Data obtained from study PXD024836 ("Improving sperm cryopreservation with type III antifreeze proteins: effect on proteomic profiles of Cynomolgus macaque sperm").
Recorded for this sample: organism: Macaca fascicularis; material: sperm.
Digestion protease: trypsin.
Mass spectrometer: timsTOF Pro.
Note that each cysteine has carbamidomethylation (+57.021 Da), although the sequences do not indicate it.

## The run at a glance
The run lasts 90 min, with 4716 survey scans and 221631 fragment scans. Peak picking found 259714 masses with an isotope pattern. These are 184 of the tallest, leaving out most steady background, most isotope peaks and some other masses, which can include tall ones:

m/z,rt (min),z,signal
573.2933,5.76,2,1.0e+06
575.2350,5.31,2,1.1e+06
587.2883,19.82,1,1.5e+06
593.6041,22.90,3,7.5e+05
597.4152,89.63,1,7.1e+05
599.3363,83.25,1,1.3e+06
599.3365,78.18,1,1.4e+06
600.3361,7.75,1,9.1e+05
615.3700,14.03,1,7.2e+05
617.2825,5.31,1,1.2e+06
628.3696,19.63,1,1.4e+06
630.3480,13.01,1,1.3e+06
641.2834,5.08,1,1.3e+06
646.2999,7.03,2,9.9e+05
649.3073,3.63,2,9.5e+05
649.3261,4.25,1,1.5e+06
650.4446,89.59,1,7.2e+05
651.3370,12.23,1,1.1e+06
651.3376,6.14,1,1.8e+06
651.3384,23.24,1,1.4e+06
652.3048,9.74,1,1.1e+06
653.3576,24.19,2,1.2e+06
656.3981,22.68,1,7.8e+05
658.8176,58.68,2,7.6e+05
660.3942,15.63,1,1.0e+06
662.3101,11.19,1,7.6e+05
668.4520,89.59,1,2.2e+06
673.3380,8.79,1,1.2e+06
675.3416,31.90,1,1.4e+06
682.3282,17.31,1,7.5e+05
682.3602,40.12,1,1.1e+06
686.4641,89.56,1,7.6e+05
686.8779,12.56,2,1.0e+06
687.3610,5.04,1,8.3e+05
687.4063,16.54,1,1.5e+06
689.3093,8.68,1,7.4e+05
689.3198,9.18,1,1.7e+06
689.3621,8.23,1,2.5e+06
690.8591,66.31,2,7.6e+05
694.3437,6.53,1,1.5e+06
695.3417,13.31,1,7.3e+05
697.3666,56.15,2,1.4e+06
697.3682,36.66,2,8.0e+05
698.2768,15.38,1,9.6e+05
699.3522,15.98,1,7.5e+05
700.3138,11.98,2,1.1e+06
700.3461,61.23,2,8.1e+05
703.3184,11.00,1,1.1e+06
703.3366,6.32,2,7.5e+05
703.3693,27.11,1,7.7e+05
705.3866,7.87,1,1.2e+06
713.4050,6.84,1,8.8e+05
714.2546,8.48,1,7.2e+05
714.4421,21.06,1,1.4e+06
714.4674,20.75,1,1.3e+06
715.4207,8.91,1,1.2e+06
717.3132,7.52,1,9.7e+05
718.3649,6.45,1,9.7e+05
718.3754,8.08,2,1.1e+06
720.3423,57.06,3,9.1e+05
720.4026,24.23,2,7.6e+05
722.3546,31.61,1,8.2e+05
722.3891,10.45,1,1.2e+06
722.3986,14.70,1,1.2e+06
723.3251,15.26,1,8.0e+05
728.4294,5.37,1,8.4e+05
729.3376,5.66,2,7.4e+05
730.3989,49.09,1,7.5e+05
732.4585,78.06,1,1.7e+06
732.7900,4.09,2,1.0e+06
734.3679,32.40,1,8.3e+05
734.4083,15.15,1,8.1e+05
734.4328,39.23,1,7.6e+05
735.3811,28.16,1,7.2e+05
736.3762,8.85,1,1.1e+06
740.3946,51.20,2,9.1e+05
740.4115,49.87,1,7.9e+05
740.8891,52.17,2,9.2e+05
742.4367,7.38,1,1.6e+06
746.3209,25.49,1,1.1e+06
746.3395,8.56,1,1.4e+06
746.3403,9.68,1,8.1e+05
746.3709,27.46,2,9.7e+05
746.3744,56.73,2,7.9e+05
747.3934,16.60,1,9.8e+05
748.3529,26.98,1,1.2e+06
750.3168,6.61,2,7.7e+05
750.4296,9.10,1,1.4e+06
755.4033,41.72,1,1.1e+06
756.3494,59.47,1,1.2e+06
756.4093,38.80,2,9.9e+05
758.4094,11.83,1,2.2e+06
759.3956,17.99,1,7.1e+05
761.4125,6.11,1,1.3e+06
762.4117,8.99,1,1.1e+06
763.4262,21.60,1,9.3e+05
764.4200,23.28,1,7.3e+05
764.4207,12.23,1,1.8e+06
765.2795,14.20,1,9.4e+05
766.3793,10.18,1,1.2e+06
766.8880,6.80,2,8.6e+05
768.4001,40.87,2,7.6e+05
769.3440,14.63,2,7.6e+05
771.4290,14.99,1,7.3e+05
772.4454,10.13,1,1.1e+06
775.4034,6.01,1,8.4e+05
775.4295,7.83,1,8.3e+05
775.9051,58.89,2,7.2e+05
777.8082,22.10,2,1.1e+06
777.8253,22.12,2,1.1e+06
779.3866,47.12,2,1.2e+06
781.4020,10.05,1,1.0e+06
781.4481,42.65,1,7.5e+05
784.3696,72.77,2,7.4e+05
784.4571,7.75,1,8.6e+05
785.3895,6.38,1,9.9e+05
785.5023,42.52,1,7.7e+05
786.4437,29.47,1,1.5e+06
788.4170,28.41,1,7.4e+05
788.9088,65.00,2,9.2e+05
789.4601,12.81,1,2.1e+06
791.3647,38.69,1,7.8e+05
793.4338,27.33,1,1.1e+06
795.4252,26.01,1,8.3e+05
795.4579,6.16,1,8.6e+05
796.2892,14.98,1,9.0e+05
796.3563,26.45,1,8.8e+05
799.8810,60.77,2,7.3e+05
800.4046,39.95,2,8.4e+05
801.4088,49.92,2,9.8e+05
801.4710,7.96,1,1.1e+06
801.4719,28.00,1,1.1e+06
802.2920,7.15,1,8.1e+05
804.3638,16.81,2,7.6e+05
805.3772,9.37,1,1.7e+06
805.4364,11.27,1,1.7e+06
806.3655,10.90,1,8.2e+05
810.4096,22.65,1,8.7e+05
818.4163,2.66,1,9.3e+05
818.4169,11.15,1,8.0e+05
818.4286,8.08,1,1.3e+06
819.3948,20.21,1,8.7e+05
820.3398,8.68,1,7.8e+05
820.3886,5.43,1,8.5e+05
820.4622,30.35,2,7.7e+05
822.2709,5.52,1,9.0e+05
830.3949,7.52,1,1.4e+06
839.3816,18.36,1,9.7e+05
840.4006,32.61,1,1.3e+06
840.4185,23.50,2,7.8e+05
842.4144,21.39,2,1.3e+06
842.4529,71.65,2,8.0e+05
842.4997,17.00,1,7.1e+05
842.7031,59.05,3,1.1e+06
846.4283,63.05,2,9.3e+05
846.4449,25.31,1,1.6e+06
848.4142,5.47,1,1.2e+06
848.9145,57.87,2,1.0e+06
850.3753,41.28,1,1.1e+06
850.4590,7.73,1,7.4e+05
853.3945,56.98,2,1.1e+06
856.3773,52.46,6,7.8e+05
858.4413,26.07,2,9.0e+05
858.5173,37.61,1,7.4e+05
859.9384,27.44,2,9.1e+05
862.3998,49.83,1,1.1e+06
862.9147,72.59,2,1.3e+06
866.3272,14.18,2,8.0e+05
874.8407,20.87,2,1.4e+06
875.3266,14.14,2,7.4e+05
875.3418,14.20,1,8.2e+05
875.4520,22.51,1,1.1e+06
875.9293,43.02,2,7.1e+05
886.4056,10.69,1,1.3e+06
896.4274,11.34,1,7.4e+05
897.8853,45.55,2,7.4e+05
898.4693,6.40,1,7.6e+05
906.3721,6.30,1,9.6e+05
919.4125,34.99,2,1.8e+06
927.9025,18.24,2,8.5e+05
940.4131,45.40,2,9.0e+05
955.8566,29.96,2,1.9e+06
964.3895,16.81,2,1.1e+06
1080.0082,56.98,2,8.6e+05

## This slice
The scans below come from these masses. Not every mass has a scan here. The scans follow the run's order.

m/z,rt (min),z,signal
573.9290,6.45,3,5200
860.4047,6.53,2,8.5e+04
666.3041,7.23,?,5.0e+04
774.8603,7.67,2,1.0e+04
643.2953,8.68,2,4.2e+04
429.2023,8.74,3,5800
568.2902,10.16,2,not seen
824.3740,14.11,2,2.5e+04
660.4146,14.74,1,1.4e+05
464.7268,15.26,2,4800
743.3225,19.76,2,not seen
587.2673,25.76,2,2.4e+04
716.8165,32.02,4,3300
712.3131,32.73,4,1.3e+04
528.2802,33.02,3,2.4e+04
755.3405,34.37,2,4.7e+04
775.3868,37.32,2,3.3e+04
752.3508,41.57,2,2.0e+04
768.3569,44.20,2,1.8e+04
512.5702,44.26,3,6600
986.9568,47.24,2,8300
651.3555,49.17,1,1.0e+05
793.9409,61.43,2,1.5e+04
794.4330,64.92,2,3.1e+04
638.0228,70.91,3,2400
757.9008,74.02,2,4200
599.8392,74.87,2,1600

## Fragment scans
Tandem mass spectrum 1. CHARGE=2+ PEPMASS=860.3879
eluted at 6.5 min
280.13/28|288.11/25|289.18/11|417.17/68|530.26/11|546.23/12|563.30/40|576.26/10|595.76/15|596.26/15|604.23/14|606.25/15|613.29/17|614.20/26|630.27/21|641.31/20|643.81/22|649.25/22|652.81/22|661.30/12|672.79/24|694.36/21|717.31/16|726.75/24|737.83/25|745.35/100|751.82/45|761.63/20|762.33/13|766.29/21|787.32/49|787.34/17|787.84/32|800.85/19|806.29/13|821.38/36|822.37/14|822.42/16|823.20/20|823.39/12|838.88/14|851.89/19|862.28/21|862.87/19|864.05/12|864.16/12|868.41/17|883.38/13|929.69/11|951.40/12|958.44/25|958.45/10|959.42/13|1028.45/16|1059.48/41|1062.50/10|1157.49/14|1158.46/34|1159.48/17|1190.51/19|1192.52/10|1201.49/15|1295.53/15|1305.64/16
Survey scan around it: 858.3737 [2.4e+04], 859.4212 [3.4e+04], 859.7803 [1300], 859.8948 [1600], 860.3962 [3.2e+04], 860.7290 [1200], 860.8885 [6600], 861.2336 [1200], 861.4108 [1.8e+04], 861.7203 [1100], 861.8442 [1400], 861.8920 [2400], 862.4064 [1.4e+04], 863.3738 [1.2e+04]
Proposed sequence: TEWIMTHEEHHAAK - 99%
Peaks accounted for:
289.18,y3 +AAK
563.30,y5 +HH
821.38,y7 +EE
958.45,y8 +H
1059.48,y9 +T
1190.51,y10 +M
595.76,y10 2+
745.35,y12 2+ +WI
417.17,b3 +TEW
530.26,b4 +I
661.30,b5 +M
762.33,b6 +T
1028.45,b8 +HE
1157.49,b9 +E
751.82,b12 2+ +HHA
787.34,b13 2+ +A
643.81,y11-NH3 2+
851.89,precursor-NH3 2+
596.26,y10 2+ 13C

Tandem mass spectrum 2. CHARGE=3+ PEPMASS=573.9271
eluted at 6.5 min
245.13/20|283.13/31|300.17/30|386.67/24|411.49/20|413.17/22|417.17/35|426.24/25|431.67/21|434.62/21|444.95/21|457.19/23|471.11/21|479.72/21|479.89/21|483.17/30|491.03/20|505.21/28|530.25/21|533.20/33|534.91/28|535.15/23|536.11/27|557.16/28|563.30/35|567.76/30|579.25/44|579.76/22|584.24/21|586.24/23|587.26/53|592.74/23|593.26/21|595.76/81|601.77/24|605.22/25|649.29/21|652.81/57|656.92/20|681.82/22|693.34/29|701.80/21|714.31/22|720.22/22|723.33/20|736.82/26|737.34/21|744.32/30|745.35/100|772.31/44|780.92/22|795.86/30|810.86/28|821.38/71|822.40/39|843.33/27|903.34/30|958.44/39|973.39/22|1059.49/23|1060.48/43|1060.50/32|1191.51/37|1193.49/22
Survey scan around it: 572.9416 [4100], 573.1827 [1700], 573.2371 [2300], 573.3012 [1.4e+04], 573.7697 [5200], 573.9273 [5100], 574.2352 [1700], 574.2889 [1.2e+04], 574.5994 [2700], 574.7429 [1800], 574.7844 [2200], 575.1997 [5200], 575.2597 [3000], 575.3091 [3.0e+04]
The same neutral mass as scan 1, in a different charge state and at about the same time. Recurring here: scan 1's b3, y5, y7, y8, y9, y10 2+ and y12 2+.
Proposed sequence: TEWIMTHEEHHAAK - 99%
Peaks accounted for:
426.24,y4
563.30,y5 +H
821.38,y7 +EE
958.44,y8 +H
479.72,y8 2+
1059.49,y9 +T
530.25,y9 2+
595.76,y10 2+ +M
745.35,y12 2+ +WI
417.17,b3 +TEW
579.25,b9 2+
587.26,y10-NH3 2+
736.82,y12-NH3 2+
744.32,b6-H2O
533.20,HEEH internal

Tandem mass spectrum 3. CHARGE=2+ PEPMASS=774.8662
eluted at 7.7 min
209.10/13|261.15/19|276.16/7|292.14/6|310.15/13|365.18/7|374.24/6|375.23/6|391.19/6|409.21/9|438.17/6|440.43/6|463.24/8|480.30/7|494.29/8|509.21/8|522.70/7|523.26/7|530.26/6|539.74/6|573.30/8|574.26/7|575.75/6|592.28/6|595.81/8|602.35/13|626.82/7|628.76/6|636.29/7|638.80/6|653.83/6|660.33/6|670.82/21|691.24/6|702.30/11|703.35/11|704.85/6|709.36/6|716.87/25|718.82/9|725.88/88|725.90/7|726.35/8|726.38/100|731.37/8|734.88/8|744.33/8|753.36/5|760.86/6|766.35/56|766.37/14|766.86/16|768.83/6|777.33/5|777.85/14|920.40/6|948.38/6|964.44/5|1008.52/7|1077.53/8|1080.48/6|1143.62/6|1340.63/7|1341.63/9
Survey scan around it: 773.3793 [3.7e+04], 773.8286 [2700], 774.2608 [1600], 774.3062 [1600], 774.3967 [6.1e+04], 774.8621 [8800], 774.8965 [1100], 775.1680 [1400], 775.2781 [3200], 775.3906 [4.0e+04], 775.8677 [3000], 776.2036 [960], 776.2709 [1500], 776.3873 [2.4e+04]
Proposed sequence: AHTVNS(+79.97)KEDILNK - 98%
Peaks accounted for:
261.15,y2 +NK
374.24,y3 +L
602.35,y5 +DI
1340.63,y11
670.82,y11 2+
209.10,b2 +AH
310.15,b3 +T
409.21,b4 +V
523.26,b5 +N
292.14,b3-H2O
592.28,b6-H3PO4
964.44,b9-H3PO4
1077.53,b10-H3PO4
595.81,b11-H3PO4 2+
636.29,b11-NH3 2+
725.88,precursor-H3PO4 2+
766.35,precursor-NH3 2+
509.21,VNS(+79.97)K internal
726.38,precursor-H3PO4 2+ 13C
1341.63,y11 13C

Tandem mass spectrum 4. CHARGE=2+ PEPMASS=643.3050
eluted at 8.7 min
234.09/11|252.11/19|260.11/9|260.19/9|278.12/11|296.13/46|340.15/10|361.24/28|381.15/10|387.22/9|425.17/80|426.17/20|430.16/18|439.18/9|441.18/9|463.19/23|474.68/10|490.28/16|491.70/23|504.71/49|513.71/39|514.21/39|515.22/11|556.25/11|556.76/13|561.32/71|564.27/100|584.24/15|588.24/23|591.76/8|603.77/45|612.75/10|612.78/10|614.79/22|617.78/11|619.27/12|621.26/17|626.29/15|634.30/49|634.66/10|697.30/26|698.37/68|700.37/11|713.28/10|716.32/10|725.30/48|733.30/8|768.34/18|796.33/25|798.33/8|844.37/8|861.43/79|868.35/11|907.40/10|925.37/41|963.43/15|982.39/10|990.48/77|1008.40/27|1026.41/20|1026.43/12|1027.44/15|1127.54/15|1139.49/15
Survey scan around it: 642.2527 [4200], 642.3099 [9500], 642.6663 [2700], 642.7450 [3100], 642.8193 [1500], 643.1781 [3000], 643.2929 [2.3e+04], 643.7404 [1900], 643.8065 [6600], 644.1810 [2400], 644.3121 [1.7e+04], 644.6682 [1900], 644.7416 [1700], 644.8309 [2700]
Proposed sequence: GTHEYHAETIK - 99%
Peaks accounted for:
361.24,y3 +TIK
490.28,y4 +E
561.32,y5 +A
698.37,y6 +H
861.43,y7 +Y
990.48,y8 +E
1127.54,y9 +H
564.27,y9 2+
614.79,y10 2+ +T
296.13,b3 +GTH
425.17,b4 +E
588.24,b5 +Y
725.30,b6 +H
796.33,b7 +A
925.37,b8 +E
463.19,b8 2+
1026.41,b9 +T
513.71,b9 2+
1139.49,b10 +I
278.12,b3-H2O
1008.40,b9-H2O
504.71,b9-H2O 2+
697.30,a6
634.30,precursor-H2O 2+
430.16,HEY internal
514.21,b9 2+ 13C

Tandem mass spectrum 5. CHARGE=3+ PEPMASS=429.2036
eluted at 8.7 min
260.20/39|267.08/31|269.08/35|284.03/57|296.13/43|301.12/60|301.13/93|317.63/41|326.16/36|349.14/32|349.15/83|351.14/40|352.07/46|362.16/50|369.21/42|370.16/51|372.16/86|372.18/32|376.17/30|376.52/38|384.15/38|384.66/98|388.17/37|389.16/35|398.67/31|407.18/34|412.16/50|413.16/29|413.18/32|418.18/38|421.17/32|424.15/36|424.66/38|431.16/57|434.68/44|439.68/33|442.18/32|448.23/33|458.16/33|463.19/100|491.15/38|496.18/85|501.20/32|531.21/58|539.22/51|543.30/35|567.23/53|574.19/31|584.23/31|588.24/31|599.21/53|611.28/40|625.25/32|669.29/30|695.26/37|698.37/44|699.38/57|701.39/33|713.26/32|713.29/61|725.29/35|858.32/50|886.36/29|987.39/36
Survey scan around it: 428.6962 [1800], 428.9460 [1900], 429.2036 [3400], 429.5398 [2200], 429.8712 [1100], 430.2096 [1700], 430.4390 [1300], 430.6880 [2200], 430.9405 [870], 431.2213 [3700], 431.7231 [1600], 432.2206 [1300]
The same neutral mass as scan 4, in a different charge state and at about the same time. Shared peaks include scan 4's b3, b6, b8 2+ and y6.
Proposed sequence: GTHEYHAETIK - 55%
Peaks accounted for:
260.20,y2 +IK
698.37,y6
376.52,y9 3+ +HEY
296.13,b3 +GTH
725.29,b6 +EYH
398.67,b7 2+ +A
463.19,b8 2+ +E

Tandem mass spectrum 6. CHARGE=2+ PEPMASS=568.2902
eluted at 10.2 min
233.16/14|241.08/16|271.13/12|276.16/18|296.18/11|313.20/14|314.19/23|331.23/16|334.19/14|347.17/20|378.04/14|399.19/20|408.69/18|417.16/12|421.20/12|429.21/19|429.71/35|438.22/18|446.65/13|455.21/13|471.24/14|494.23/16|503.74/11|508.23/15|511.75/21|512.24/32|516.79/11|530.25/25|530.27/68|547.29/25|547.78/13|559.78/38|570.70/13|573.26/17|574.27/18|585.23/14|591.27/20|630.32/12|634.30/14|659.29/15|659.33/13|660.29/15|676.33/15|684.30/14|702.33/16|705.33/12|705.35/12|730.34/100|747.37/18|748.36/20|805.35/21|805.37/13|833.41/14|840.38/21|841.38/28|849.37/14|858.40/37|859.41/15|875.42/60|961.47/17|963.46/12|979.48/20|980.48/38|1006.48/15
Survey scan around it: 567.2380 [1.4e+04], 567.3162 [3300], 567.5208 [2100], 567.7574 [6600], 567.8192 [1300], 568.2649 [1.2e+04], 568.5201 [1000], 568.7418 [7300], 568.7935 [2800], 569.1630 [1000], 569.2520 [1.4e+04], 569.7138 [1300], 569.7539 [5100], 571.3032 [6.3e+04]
Proposed sequence: LFQAETDRR - 99%
Peaks accounted for:
331.23,y2 +RR
547.29,y4 +TD
676.33,y5 +E
747.37,y6 +A
875.42,y7 +Q
438.22,y7 2+
511.75,y8 2+ +F
805.37,b7
961.47,b8 +R
314.19,y2-NH3
530.27,y4-NH3
730.34,y6-NH3
858.40,y7-NH3
429.21,y7-H2O 2+
429.71,y7-NH3 2+
233.16,a2
559.78,precursor-NH3 2+
347.17,FQA internal
417.16,AETD internal

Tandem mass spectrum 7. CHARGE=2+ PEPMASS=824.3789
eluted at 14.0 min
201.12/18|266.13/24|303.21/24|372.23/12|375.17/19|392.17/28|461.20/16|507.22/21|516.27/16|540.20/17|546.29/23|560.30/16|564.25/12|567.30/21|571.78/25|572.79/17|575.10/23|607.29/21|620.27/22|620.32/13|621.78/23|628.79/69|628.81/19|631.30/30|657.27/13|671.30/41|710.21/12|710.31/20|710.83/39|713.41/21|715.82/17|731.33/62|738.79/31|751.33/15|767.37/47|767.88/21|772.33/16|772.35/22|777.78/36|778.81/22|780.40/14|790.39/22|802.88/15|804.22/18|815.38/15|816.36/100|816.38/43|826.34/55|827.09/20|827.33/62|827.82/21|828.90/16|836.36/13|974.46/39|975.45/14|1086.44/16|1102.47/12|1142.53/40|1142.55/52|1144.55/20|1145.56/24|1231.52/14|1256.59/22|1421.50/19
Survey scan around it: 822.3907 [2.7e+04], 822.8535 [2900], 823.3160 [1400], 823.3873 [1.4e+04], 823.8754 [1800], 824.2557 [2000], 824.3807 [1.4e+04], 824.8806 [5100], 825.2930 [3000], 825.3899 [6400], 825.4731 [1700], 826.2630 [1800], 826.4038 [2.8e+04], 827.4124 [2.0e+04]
Proposed sequence: DLYNPAGQQDQDRK - 99%
Peaks accounted for:
303.21,y2 +RK
546.29,y4 +QD
974.46,y8
1142.55,y10 +PA
571.78,y10 2+
1256.59,y11 +N
628.79,y11 2+
392.17,b3 +DLY
731.33,b7
1102.47,b10 +QQD
751.33,b13 2+ +QDR
772.35,y6-NH3
620.27,y11-NH3 2+
657.27,b6-NH3
201.12,a2
815.38,precursor-H2O 2+

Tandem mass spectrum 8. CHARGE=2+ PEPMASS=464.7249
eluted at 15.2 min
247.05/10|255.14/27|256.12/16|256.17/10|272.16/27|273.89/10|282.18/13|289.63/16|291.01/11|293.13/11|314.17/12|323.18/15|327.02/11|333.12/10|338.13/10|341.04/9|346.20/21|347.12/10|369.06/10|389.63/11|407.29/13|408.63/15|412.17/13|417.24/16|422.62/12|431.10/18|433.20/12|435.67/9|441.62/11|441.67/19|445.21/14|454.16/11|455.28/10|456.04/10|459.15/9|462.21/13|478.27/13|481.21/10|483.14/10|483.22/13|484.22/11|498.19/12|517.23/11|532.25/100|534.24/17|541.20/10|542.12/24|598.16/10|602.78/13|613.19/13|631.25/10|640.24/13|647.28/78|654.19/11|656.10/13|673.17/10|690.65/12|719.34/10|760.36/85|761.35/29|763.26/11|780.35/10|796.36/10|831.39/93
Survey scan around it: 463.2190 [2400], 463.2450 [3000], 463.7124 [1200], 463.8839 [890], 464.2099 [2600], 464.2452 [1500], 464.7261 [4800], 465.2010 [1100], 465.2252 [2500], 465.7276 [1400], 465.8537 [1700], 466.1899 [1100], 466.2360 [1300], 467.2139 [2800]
Proposed sequence: PALDMEPR - 98%
Peaks accounted for:
272.16,y2 +PR
532.25,y4 +ME
647.28,y5 +D
760.36,y6 +L
831.39,y7 +A
282.18,b3 +PAL
255.14,y2-NH3

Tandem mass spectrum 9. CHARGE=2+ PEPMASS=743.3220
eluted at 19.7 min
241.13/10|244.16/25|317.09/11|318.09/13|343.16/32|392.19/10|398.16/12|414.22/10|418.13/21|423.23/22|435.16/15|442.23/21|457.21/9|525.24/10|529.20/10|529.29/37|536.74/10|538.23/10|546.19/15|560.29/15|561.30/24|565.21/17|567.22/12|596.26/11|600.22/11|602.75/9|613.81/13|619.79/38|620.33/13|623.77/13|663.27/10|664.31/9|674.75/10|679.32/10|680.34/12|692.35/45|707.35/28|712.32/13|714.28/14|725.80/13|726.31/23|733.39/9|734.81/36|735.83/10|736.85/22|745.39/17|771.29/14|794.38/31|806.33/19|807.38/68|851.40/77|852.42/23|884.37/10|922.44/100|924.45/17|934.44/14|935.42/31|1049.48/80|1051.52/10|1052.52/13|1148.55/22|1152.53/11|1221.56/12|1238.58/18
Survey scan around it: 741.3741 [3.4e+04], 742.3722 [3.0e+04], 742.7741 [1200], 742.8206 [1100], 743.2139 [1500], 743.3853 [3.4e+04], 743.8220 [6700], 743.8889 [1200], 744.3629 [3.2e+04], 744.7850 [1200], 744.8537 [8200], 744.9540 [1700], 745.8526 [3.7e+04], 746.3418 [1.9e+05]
Proposed sequence: CSSTQAGSFHFTR - 99%
Peaks accounted for:
423.23,y3 +FTR
560.29,y4 +H
707.35,y5 +F
794.38,y6 +S
851.40,y7 +G
922.44,y8 +A
1238.58,y11 +STQ
619.79,y11 2+
1221.56,y11-NH3
317.09,b3-H2O
418.13,b4-H2O
546.19,b5-H2O
734.81,precursor-NH3 2+

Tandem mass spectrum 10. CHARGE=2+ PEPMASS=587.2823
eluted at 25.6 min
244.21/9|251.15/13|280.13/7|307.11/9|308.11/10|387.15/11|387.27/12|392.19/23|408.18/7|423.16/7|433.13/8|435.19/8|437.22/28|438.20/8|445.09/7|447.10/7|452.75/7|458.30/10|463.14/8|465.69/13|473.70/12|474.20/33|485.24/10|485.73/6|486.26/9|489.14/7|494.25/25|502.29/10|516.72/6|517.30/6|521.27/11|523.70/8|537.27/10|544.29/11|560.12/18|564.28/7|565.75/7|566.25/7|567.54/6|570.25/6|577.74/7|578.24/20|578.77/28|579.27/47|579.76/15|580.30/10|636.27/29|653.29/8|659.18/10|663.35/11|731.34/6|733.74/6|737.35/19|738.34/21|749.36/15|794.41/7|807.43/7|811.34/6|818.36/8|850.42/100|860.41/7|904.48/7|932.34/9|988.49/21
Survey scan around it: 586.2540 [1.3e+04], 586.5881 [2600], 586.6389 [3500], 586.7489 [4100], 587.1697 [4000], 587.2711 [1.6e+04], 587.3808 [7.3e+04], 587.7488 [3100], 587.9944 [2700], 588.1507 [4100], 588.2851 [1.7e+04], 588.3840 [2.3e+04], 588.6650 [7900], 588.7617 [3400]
Proposed sequence: WHLTDLCTK - 95%
Peaks accounted for:
408.18,y3 +CTK
521.27,y4 +L
737.35,y6 +TD
850.42,y7 +L
494.25,y8 2+ +H
437.22,b3 +WHL
653.29,b5 +TD
485.24,y8-H2O 2+
485.73,y8-NH3 2+
578.77,precursor-NH3 2+

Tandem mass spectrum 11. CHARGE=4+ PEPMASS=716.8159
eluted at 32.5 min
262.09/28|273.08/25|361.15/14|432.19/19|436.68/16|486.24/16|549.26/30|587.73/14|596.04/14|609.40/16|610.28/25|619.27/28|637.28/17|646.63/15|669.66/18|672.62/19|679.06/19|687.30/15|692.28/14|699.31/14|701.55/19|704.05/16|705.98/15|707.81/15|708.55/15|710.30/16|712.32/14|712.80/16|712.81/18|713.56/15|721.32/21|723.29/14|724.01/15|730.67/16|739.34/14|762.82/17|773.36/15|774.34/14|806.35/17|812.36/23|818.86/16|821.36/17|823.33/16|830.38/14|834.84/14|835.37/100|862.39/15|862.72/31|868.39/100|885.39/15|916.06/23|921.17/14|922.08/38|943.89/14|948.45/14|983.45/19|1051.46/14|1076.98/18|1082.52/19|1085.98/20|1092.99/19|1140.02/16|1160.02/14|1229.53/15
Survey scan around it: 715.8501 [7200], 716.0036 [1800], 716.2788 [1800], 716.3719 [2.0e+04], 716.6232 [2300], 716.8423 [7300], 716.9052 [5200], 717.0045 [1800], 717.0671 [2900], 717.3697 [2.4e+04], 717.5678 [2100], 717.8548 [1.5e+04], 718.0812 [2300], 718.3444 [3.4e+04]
Proposed sequence: TCVADESHAGCEKSLHTLFGDELCK - 90%
Peaks accounted for:
721.32,y6
868.39,y7 +F
1082.52,y9 +TL
610.28,y10 2+ +H
773.36,y20 3+
835.37,y22 3+ +AD
262.09,b2 +TC
361.15,b3 +V
432.19,b4 +A
723.29,b13 2+
712.32,precursor-H2O 4+

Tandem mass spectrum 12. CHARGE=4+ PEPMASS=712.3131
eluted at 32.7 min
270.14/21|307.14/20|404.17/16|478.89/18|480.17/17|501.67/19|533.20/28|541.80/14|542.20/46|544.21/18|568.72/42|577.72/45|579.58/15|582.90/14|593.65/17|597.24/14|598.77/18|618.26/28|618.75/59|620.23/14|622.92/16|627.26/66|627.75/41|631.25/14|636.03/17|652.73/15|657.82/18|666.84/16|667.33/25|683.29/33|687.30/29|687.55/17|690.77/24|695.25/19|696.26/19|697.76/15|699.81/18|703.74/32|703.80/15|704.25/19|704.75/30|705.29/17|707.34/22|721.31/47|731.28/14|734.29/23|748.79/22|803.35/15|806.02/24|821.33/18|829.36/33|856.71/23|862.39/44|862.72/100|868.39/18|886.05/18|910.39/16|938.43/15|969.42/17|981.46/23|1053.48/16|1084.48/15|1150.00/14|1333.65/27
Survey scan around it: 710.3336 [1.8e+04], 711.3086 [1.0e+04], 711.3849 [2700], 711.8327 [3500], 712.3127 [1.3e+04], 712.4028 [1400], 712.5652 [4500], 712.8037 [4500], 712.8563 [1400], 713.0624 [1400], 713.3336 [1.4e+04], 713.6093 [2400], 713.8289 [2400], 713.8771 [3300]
Proposed sequence: TCVADESHAGCEKSLHT(-18.01)LFGDELCK - 15% / TCVADESHAGCEKS(-18.01)LHTLFGDELCK - 10% / TCVADESHAGCE(-18.01)KSLHTLFGDELCK - 5%
The fragments leave the site open.
Peaks accounted for under the best match:
307.14,y2 +CK
721.31,y6
868.39,y7 +F
981.46,y8 +L
657.82,y11 2+ +LHT(-18.01)
938.43,y16 2+
829.36,y22 3+
862.39,y23 3+ +V
862.72,y23 3+ 13C

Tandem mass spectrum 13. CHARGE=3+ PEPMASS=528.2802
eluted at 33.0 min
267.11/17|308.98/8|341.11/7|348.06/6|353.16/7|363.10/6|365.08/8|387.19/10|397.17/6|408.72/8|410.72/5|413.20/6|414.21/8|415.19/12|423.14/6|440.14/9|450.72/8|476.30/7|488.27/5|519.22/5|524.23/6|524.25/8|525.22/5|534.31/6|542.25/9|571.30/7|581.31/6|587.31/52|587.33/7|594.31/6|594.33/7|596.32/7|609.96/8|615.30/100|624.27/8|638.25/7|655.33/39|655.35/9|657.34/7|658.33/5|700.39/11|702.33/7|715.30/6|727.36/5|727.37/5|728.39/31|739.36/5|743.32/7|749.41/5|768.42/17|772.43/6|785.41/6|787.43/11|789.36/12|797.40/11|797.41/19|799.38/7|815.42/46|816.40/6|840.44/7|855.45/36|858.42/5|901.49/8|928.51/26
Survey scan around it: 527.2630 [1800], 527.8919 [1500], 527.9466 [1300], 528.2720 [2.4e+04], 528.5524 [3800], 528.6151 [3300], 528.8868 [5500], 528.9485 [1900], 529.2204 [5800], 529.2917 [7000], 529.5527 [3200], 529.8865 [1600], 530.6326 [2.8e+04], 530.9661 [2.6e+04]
Proposed sequence: SLREEISLLEHEK - 90%
Peaks accounted for:
655.33,y5
768.42,y6 +L
855.45,y7 +S
615.30,b5
728.39,b6 +I
815.42,b7 +S
928.51,b8 +L
524.25,y4-H2O
525.22,y4-NH3
797.41,b7-H2O
587.31,a5
700.39,a6
787.43,a7
415.19,REE internal

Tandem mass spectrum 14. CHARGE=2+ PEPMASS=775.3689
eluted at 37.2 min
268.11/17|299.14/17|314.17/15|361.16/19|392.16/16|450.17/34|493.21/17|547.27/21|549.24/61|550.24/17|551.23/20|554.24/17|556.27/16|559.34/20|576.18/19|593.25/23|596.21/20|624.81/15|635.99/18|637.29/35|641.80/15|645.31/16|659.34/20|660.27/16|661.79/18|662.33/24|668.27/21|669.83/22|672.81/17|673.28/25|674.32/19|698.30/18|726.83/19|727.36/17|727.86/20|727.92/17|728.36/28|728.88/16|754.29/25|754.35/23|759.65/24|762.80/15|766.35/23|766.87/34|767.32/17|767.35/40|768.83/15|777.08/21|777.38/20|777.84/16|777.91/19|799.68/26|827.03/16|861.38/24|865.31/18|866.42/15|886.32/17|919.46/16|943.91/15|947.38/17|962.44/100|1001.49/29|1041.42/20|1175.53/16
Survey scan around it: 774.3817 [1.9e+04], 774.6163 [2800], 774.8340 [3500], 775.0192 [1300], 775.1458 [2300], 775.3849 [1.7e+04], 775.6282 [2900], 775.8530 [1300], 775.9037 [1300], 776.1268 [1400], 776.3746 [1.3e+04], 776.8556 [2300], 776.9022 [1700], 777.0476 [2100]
Proposed sequence: STAVTQWNLVCDR - 90%
Peaks accounted for:
450.17,y3 +CDR
549.24,y4 +V
662.33,y5 +L
962.44,y7 +WN
1001.49,b9
637.29,y10-NH3 2+
672.81,y11-NH3 2+

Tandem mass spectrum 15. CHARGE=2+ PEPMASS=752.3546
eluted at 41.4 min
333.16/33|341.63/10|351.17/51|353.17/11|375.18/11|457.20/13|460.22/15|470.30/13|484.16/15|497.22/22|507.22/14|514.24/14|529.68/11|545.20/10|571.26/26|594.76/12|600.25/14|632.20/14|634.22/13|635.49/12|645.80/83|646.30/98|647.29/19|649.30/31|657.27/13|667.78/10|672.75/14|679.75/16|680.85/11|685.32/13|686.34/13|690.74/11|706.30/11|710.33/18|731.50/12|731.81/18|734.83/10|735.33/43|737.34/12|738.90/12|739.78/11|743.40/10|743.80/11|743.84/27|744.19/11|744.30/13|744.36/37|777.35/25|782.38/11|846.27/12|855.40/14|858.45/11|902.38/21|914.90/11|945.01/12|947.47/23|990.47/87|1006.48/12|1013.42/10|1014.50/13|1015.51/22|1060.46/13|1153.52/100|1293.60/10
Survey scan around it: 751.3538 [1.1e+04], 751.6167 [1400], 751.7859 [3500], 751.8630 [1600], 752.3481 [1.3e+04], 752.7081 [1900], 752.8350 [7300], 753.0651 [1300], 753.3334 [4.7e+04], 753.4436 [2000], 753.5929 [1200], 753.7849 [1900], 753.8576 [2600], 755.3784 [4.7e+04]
Proposed sequence: NVHYGGVQNLCSR - 99%
Peaks accounted for:
649.30,y5
777.35,y6 +Q
990.47,y9 +GGV
1153.52,y10 +Y
645.80,y11 2+ +H
351.17,b3 +NVH
514.24,b4 +Y
571.26,b5 +G
855.40,b8 +GVQ
333.16,b3-H2O
710.33,b7-NH3
743.84,precursor-NH3 2+
646.30,y11 2+ 13C

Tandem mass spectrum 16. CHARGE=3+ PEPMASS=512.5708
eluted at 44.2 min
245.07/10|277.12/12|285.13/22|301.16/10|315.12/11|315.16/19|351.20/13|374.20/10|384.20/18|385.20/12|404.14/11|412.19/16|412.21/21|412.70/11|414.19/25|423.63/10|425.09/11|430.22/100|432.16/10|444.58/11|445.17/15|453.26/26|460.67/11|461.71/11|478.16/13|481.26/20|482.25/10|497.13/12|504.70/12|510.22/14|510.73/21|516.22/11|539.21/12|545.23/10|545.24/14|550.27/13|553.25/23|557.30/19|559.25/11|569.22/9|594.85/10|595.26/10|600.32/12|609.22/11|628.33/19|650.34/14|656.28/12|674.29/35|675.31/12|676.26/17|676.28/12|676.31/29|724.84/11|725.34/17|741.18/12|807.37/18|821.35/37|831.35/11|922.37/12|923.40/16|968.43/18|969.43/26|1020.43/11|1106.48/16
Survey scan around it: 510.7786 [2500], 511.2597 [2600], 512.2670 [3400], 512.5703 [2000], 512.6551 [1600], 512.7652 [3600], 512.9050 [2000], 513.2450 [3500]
Proposed sequence: SPVFHFFEDPEGK - 99%
Peaks accounted for:
430.22,y4
545.24,y5 +D
674.29,y6 +E
821.35,y7 +F
968.43,y8 +F
553.25,y9 2+ +H
676.31,y11 2+ +VF
724.84,y12 2+ +P
1106.48,b9
315.16,y3-H2O
412.21,y4-H2O
656.28,y6-H2O
550.27,b5-H2O
725.34,y12 2+ 13C

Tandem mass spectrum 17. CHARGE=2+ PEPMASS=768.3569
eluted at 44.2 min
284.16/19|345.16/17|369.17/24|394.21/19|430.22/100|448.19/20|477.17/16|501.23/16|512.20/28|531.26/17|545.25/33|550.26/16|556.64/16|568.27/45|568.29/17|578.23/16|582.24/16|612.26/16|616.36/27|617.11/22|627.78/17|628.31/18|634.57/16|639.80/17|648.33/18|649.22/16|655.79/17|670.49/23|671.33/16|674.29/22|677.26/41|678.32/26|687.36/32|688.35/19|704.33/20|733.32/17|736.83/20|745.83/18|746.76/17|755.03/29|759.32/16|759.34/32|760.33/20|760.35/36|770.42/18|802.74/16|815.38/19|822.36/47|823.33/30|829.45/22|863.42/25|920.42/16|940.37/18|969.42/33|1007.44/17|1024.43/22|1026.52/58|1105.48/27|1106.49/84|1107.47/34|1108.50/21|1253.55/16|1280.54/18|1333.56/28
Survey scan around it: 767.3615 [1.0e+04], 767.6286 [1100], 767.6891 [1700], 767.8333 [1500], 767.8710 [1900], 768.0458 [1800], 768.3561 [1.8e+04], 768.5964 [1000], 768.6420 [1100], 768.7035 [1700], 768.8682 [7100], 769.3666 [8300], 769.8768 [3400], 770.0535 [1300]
Same neutral mass as scan 16, in a different charge state and at about the same time. Shared peaks include scan 16's b9, y4, y5 and y6.
Proposed sequence: SPVFHFFEDPEGK - 99%
Peaks accounted for:
430.22,y4
545.25,y5 +D
674.29,y6 +E
1105.48,y9 +HFF
1106.49,b9
759.34,precursor-H2O 2+

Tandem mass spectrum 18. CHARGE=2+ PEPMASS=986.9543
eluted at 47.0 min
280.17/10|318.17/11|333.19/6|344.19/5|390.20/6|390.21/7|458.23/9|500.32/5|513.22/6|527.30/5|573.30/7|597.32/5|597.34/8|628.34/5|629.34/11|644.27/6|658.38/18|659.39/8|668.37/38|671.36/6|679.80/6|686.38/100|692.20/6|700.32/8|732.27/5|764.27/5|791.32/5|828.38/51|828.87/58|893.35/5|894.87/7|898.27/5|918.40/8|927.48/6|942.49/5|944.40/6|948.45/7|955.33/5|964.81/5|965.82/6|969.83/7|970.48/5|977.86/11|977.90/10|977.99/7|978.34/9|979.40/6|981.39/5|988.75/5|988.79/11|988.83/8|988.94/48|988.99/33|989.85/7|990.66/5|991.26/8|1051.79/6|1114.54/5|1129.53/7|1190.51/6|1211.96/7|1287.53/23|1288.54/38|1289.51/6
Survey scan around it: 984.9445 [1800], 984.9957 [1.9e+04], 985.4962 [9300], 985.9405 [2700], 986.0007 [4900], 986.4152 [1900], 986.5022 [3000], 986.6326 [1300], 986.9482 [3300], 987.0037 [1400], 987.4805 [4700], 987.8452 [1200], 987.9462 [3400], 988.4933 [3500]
Proposed sequence: FGLPLSAPPAEDSADDSGAR - 90%
Peaks accounted for:
390.21,y4
893.35,y9
1190.51,y12 +PAE
1287.53,y13 +P
644.27,y13 2+
679.80,y14 2+ +A
828.38,y17 2+ +PLS
686.38,b7
597.34,b6-H2O
668.37,b7-H2O
828.87,y17 2+ 13C

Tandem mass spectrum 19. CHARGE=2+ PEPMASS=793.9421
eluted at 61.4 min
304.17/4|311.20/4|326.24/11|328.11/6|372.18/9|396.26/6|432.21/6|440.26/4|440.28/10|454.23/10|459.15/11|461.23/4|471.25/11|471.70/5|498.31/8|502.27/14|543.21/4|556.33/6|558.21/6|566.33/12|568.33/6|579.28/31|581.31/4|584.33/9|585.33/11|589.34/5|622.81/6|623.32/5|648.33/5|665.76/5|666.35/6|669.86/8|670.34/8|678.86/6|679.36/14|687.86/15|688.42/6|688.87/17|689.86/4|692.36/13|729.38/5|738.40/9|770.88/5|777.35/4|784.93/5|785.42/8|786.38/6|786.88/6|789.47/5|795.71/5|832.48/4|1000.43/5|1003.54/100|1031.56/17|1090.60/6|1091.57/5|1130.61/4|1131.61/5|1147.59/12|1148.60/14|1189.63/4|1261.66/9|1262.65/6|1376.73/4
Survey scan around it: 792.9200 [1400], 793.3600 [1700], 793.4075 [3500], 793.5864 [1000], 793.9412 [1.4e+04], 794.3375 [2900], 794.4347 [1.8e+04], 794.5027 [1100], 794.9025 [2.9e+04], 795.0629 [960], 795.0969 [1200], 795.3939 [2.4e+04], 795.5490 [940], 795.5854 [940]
Proposed sequence: LVINGSPITIFQER - 99%
Peaks accounted for:
304.17,y2 +ER
432.21,y3 +Q
579.28,y4 +F
692.36,y5 +I
1003.54,y8 +PIT
502.27,y8 2+
1090.60,y9 +S
1147.59,y10 +G
1261.66,y11 +N
687.86,y12 2+ +I
326.24,b3 +LVI
440.28,b4 +N
584.33,b6 +GS
622.81,y11-NH3 2+
678.86,y12-H2O 2+
679.36,y12-NH3 2+
566.33,b6-H2O
556.33,a6
784.93,precursor-H2O 2+
785.42,precursor-NH3 2+
372.18,INGS internal
1148.60,y10 13C

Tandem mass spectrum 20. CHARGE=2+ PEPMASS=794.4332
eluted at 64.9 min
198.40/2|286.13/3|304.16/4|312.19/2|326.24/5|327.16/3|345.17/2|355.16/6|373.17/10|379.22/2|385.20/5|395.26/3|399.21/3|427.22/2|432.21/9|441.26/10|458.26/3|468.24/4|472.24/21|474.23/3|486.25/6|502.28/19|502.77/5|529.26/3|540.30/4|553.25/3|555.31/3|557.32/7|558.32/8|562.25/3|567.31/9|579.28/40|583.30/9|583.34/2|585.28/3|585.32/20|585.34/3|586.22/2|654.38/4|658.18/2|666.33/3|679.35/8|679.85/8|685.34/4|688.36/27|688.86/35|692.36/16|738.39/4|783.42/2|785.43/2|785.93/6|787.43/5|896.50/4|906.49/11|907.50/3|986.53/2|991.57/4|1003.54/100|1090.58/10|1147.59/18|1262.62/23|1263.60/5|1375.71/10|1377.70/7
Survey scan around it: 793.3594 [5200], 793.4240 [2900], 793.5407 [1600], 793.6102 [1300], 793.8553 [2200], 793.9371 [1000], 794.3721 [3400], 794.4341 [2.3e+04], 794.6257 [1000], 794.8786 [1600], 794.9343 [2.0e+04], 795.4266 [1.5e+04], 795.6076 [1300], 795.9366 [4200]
Relative to scan 19, this peptide measures about 0.98 Da heavier. Recurring here: that scan's b3, y3, y4, y5, y8, y8 2+, y9 and y10. Shifted by that mass, divided by the ion's charge: scan 19's b4 to 441.26, b6 to 585.32, y11 to 1262.62, y12 2+ to 688.36.
Proposed sequence: LVIN(+0.98)GSPITIFQER - 99%
Peaks accounted for:
304.16,y2 +ER
432.21,y3 +Q
579.28,y4 +F
692.36,y5 +I
906.49,y7 +IT
1003.54,y8 +P
502.28,y8 2+
1090.58,y9 +S
1147.59,y10 +G
1262.62,y11 +N(+0.98)
1375.71,y12 +I
688.36,y12 2+
326.24,b3 +LVI
441.26,b4 +N(+0.98)
585.32,b6 +GS
896.50,b9 +PIT
562.25,y4-NH3
986.53,y8-NH3
679.35,y12-H2O 2+
679.85,y12-NH3 2+
567.31,b6-H2O
991.57,b10-H2O
557.32,a6
785.43,precursor-H2O 2+
785.93,precursor-NH3 2+
312.19,PIT internal
373.17,IN(+0.98)GS internal
385.20,VIN(+0.98)G internal
688.86,y12 2+ 13C

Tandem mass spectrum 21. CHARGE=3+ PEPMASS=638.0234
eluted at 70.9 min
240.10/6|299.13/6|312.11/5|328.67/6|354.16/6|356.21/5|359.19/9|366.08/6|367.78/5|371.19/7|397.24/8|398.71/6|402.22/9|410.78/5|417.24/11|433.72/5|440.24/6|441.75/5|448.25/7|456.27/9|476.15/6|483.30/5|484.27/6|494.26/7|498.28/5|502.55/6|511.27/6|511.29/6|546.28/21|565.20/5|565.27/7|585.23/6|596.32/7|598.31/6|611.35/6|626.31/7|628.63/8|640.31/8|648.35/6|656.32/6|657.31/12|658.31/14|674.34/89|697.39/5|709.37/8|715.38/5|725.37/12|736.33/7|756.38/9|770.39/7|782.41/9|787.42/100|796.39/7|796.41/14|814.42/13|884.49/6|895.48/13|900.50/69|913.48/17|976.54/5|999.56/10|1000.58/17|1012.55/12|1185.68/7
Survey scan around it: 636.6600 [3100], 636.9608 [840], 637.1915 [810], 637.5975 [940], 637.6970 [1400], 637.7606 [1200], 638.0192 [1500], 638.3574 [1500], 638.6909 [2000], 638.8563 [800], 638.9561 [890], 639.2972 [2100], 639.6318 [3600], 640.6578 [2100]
Proposed sequence: LGTGLSPTSVVLLQELER - 45% / LGTGISPTSVVLLQELER - 45%
I/L variants: identical fragment masses.
Peaks accounted for under the best match:
417.24,y3 +LER
546.28,y4 +E
674.34,y5 +Q
787.42,y6 +L
900.50,y7 +L
999.56,y8 +V
1185.68,y10 +SV
814.42,b9
913.48,b10 +V
1012.55,b11 +V
656.32,y5-H2O
657.31,y5-NH3
328.67,y5-H2O 2+
770.39,y6-NH3
441.75,y7-H2O 2+
511.29,b6-H2O
709.37,b8-H2O
796.41,b9-H2O
895.48,b10-H2O
359.19,TGLS internal

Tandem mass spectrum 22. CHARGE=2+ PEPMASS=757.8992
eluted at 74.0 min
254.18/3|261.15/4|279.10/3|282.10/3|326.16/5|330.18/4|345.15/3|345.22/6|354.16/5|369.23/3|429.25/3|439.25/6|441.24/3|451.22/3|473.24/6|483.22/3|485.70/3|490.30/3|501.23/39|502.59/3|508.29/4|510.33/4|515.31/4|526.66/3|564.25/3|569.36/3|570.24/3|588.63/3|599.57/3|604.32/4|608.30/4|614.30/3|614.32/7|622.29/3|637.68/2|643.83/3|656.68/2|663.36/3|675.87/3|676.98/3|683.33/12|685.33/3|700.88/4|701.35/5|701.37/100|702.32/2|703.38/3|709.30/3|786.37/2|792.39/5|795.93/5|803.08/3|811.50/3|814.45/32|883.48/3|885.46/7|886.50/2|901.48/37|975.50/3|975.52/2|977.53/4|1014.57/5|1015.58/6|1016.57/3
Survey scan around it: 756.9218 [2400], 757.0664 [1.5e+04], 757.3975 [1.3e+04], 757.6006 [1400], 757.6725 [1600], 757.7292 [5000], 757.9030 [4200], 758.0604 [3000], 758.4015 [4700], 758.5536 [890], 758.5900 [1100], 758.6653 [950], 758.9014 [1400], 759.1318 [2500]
Proposed sequence: (-18.01)-EELFLSIPCVLGR - 35% / (-18.01)-EEIFLSIPCVLGR - 35%
I/L variants: identical fragment masses.
Peaks accounted for under the best match:
345.22,y3 +LGR
604.32,y5 +CV
701.37,y6 +P
814.45,y7 +I
901.48,y8 +S
1014.57,y9 +L
354.16,b3 +(-18.01)-EEL
501.23,b4 +F
614.32,b5 +L
701.35,b6 +S
883.48,y8-H2O
483.22,b4-H2O
683.33,b6-H2O
326.16,a3
473.24,a4
261.15,LF internal
1015.58,y9 13C

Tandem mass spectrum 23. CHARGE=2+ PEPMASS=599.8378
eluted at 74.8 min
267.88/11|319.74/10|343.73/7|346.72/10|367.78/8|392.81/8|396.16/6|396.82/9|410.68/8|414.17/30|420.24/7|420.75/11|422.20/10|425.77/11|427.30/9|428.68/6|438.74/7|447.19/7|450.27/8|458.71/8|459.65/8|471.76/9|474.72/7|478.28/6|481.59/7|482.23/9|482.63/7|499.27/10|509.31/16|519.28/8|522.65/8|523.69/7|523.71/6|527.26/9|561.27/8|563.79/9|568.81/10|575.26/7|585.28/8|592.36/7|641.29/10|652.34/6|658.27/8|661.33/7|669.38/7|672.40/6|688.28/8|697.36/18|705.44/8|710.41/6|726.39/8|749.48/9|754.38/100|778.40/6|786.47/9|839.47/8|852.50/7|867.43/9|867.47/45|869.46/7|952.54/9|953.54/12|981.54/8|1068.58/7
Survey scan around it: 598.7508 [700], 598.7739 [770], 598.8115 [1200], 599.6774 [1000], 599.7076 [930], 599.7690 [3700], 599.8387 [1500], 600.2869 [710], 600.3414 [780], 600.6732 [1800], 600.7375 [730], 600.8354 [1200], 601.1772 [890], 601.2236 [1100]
Proposed sequence: FEHIGIGLLSL - 98%
Peaks accounted for:
414.17,b3 +FEH
527.26,b4 +I
697.36,b6 +GI
754.38,b7 +G
867.47,b8 +L
396.16,b3-H2O
726.39,a7
839.47,a8

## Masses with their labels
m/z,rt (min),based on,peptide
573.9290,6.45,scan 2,TEWIMTHEEHHAAK
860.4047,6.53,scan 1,TEWIMTHEEHHAAK
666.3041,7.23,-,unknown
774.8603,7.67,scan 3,AHTVNS(+79.97)KEDILNK
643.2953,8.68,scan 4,GTHEYHAETIK
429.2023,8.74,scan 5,GTHEYHAETIK (uncertain)
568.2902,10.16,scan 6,LFQAETDRR
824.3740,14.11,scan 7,DLYNPAGQQDQDRK
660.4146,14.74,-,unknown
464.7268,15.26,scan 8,PALDMEPR
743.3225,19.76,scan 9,CSSTQAGSFHFTR
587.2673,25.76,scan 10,WHLTDLCTK
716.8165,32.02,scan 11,TCVADESHAGCEKSLHTLFGDELCK
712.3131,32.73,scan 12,TCVADESHAGCEKSLHT(-18.01)LFGDELCK (only a guess)
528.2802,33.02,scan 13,SLREEISLLEHEK
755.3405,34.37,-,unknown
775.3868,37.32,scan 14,STAVTQWNLVCDR
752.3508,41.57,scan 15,NVHYGGVQNLCSR
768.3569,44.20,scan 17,SPVFHFFEDPEGK
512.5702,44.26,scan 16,SPVFHFFEDPEGK
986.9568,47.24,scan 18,FGLPLSAPPAEDSADDSGAR
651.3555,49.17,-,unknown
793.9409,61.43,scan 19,LVINGSPITIFQER
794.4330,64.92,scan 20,LVIN(+0.98)GSPITIFQER
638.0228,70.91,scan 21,LGTGLSPTSVVLLQELER (I or L uncertain)
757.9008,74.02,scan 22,(-18.01)-EELFLSIPCVLGR (only a guess)
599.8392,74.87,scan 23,FEHIGIGLLSL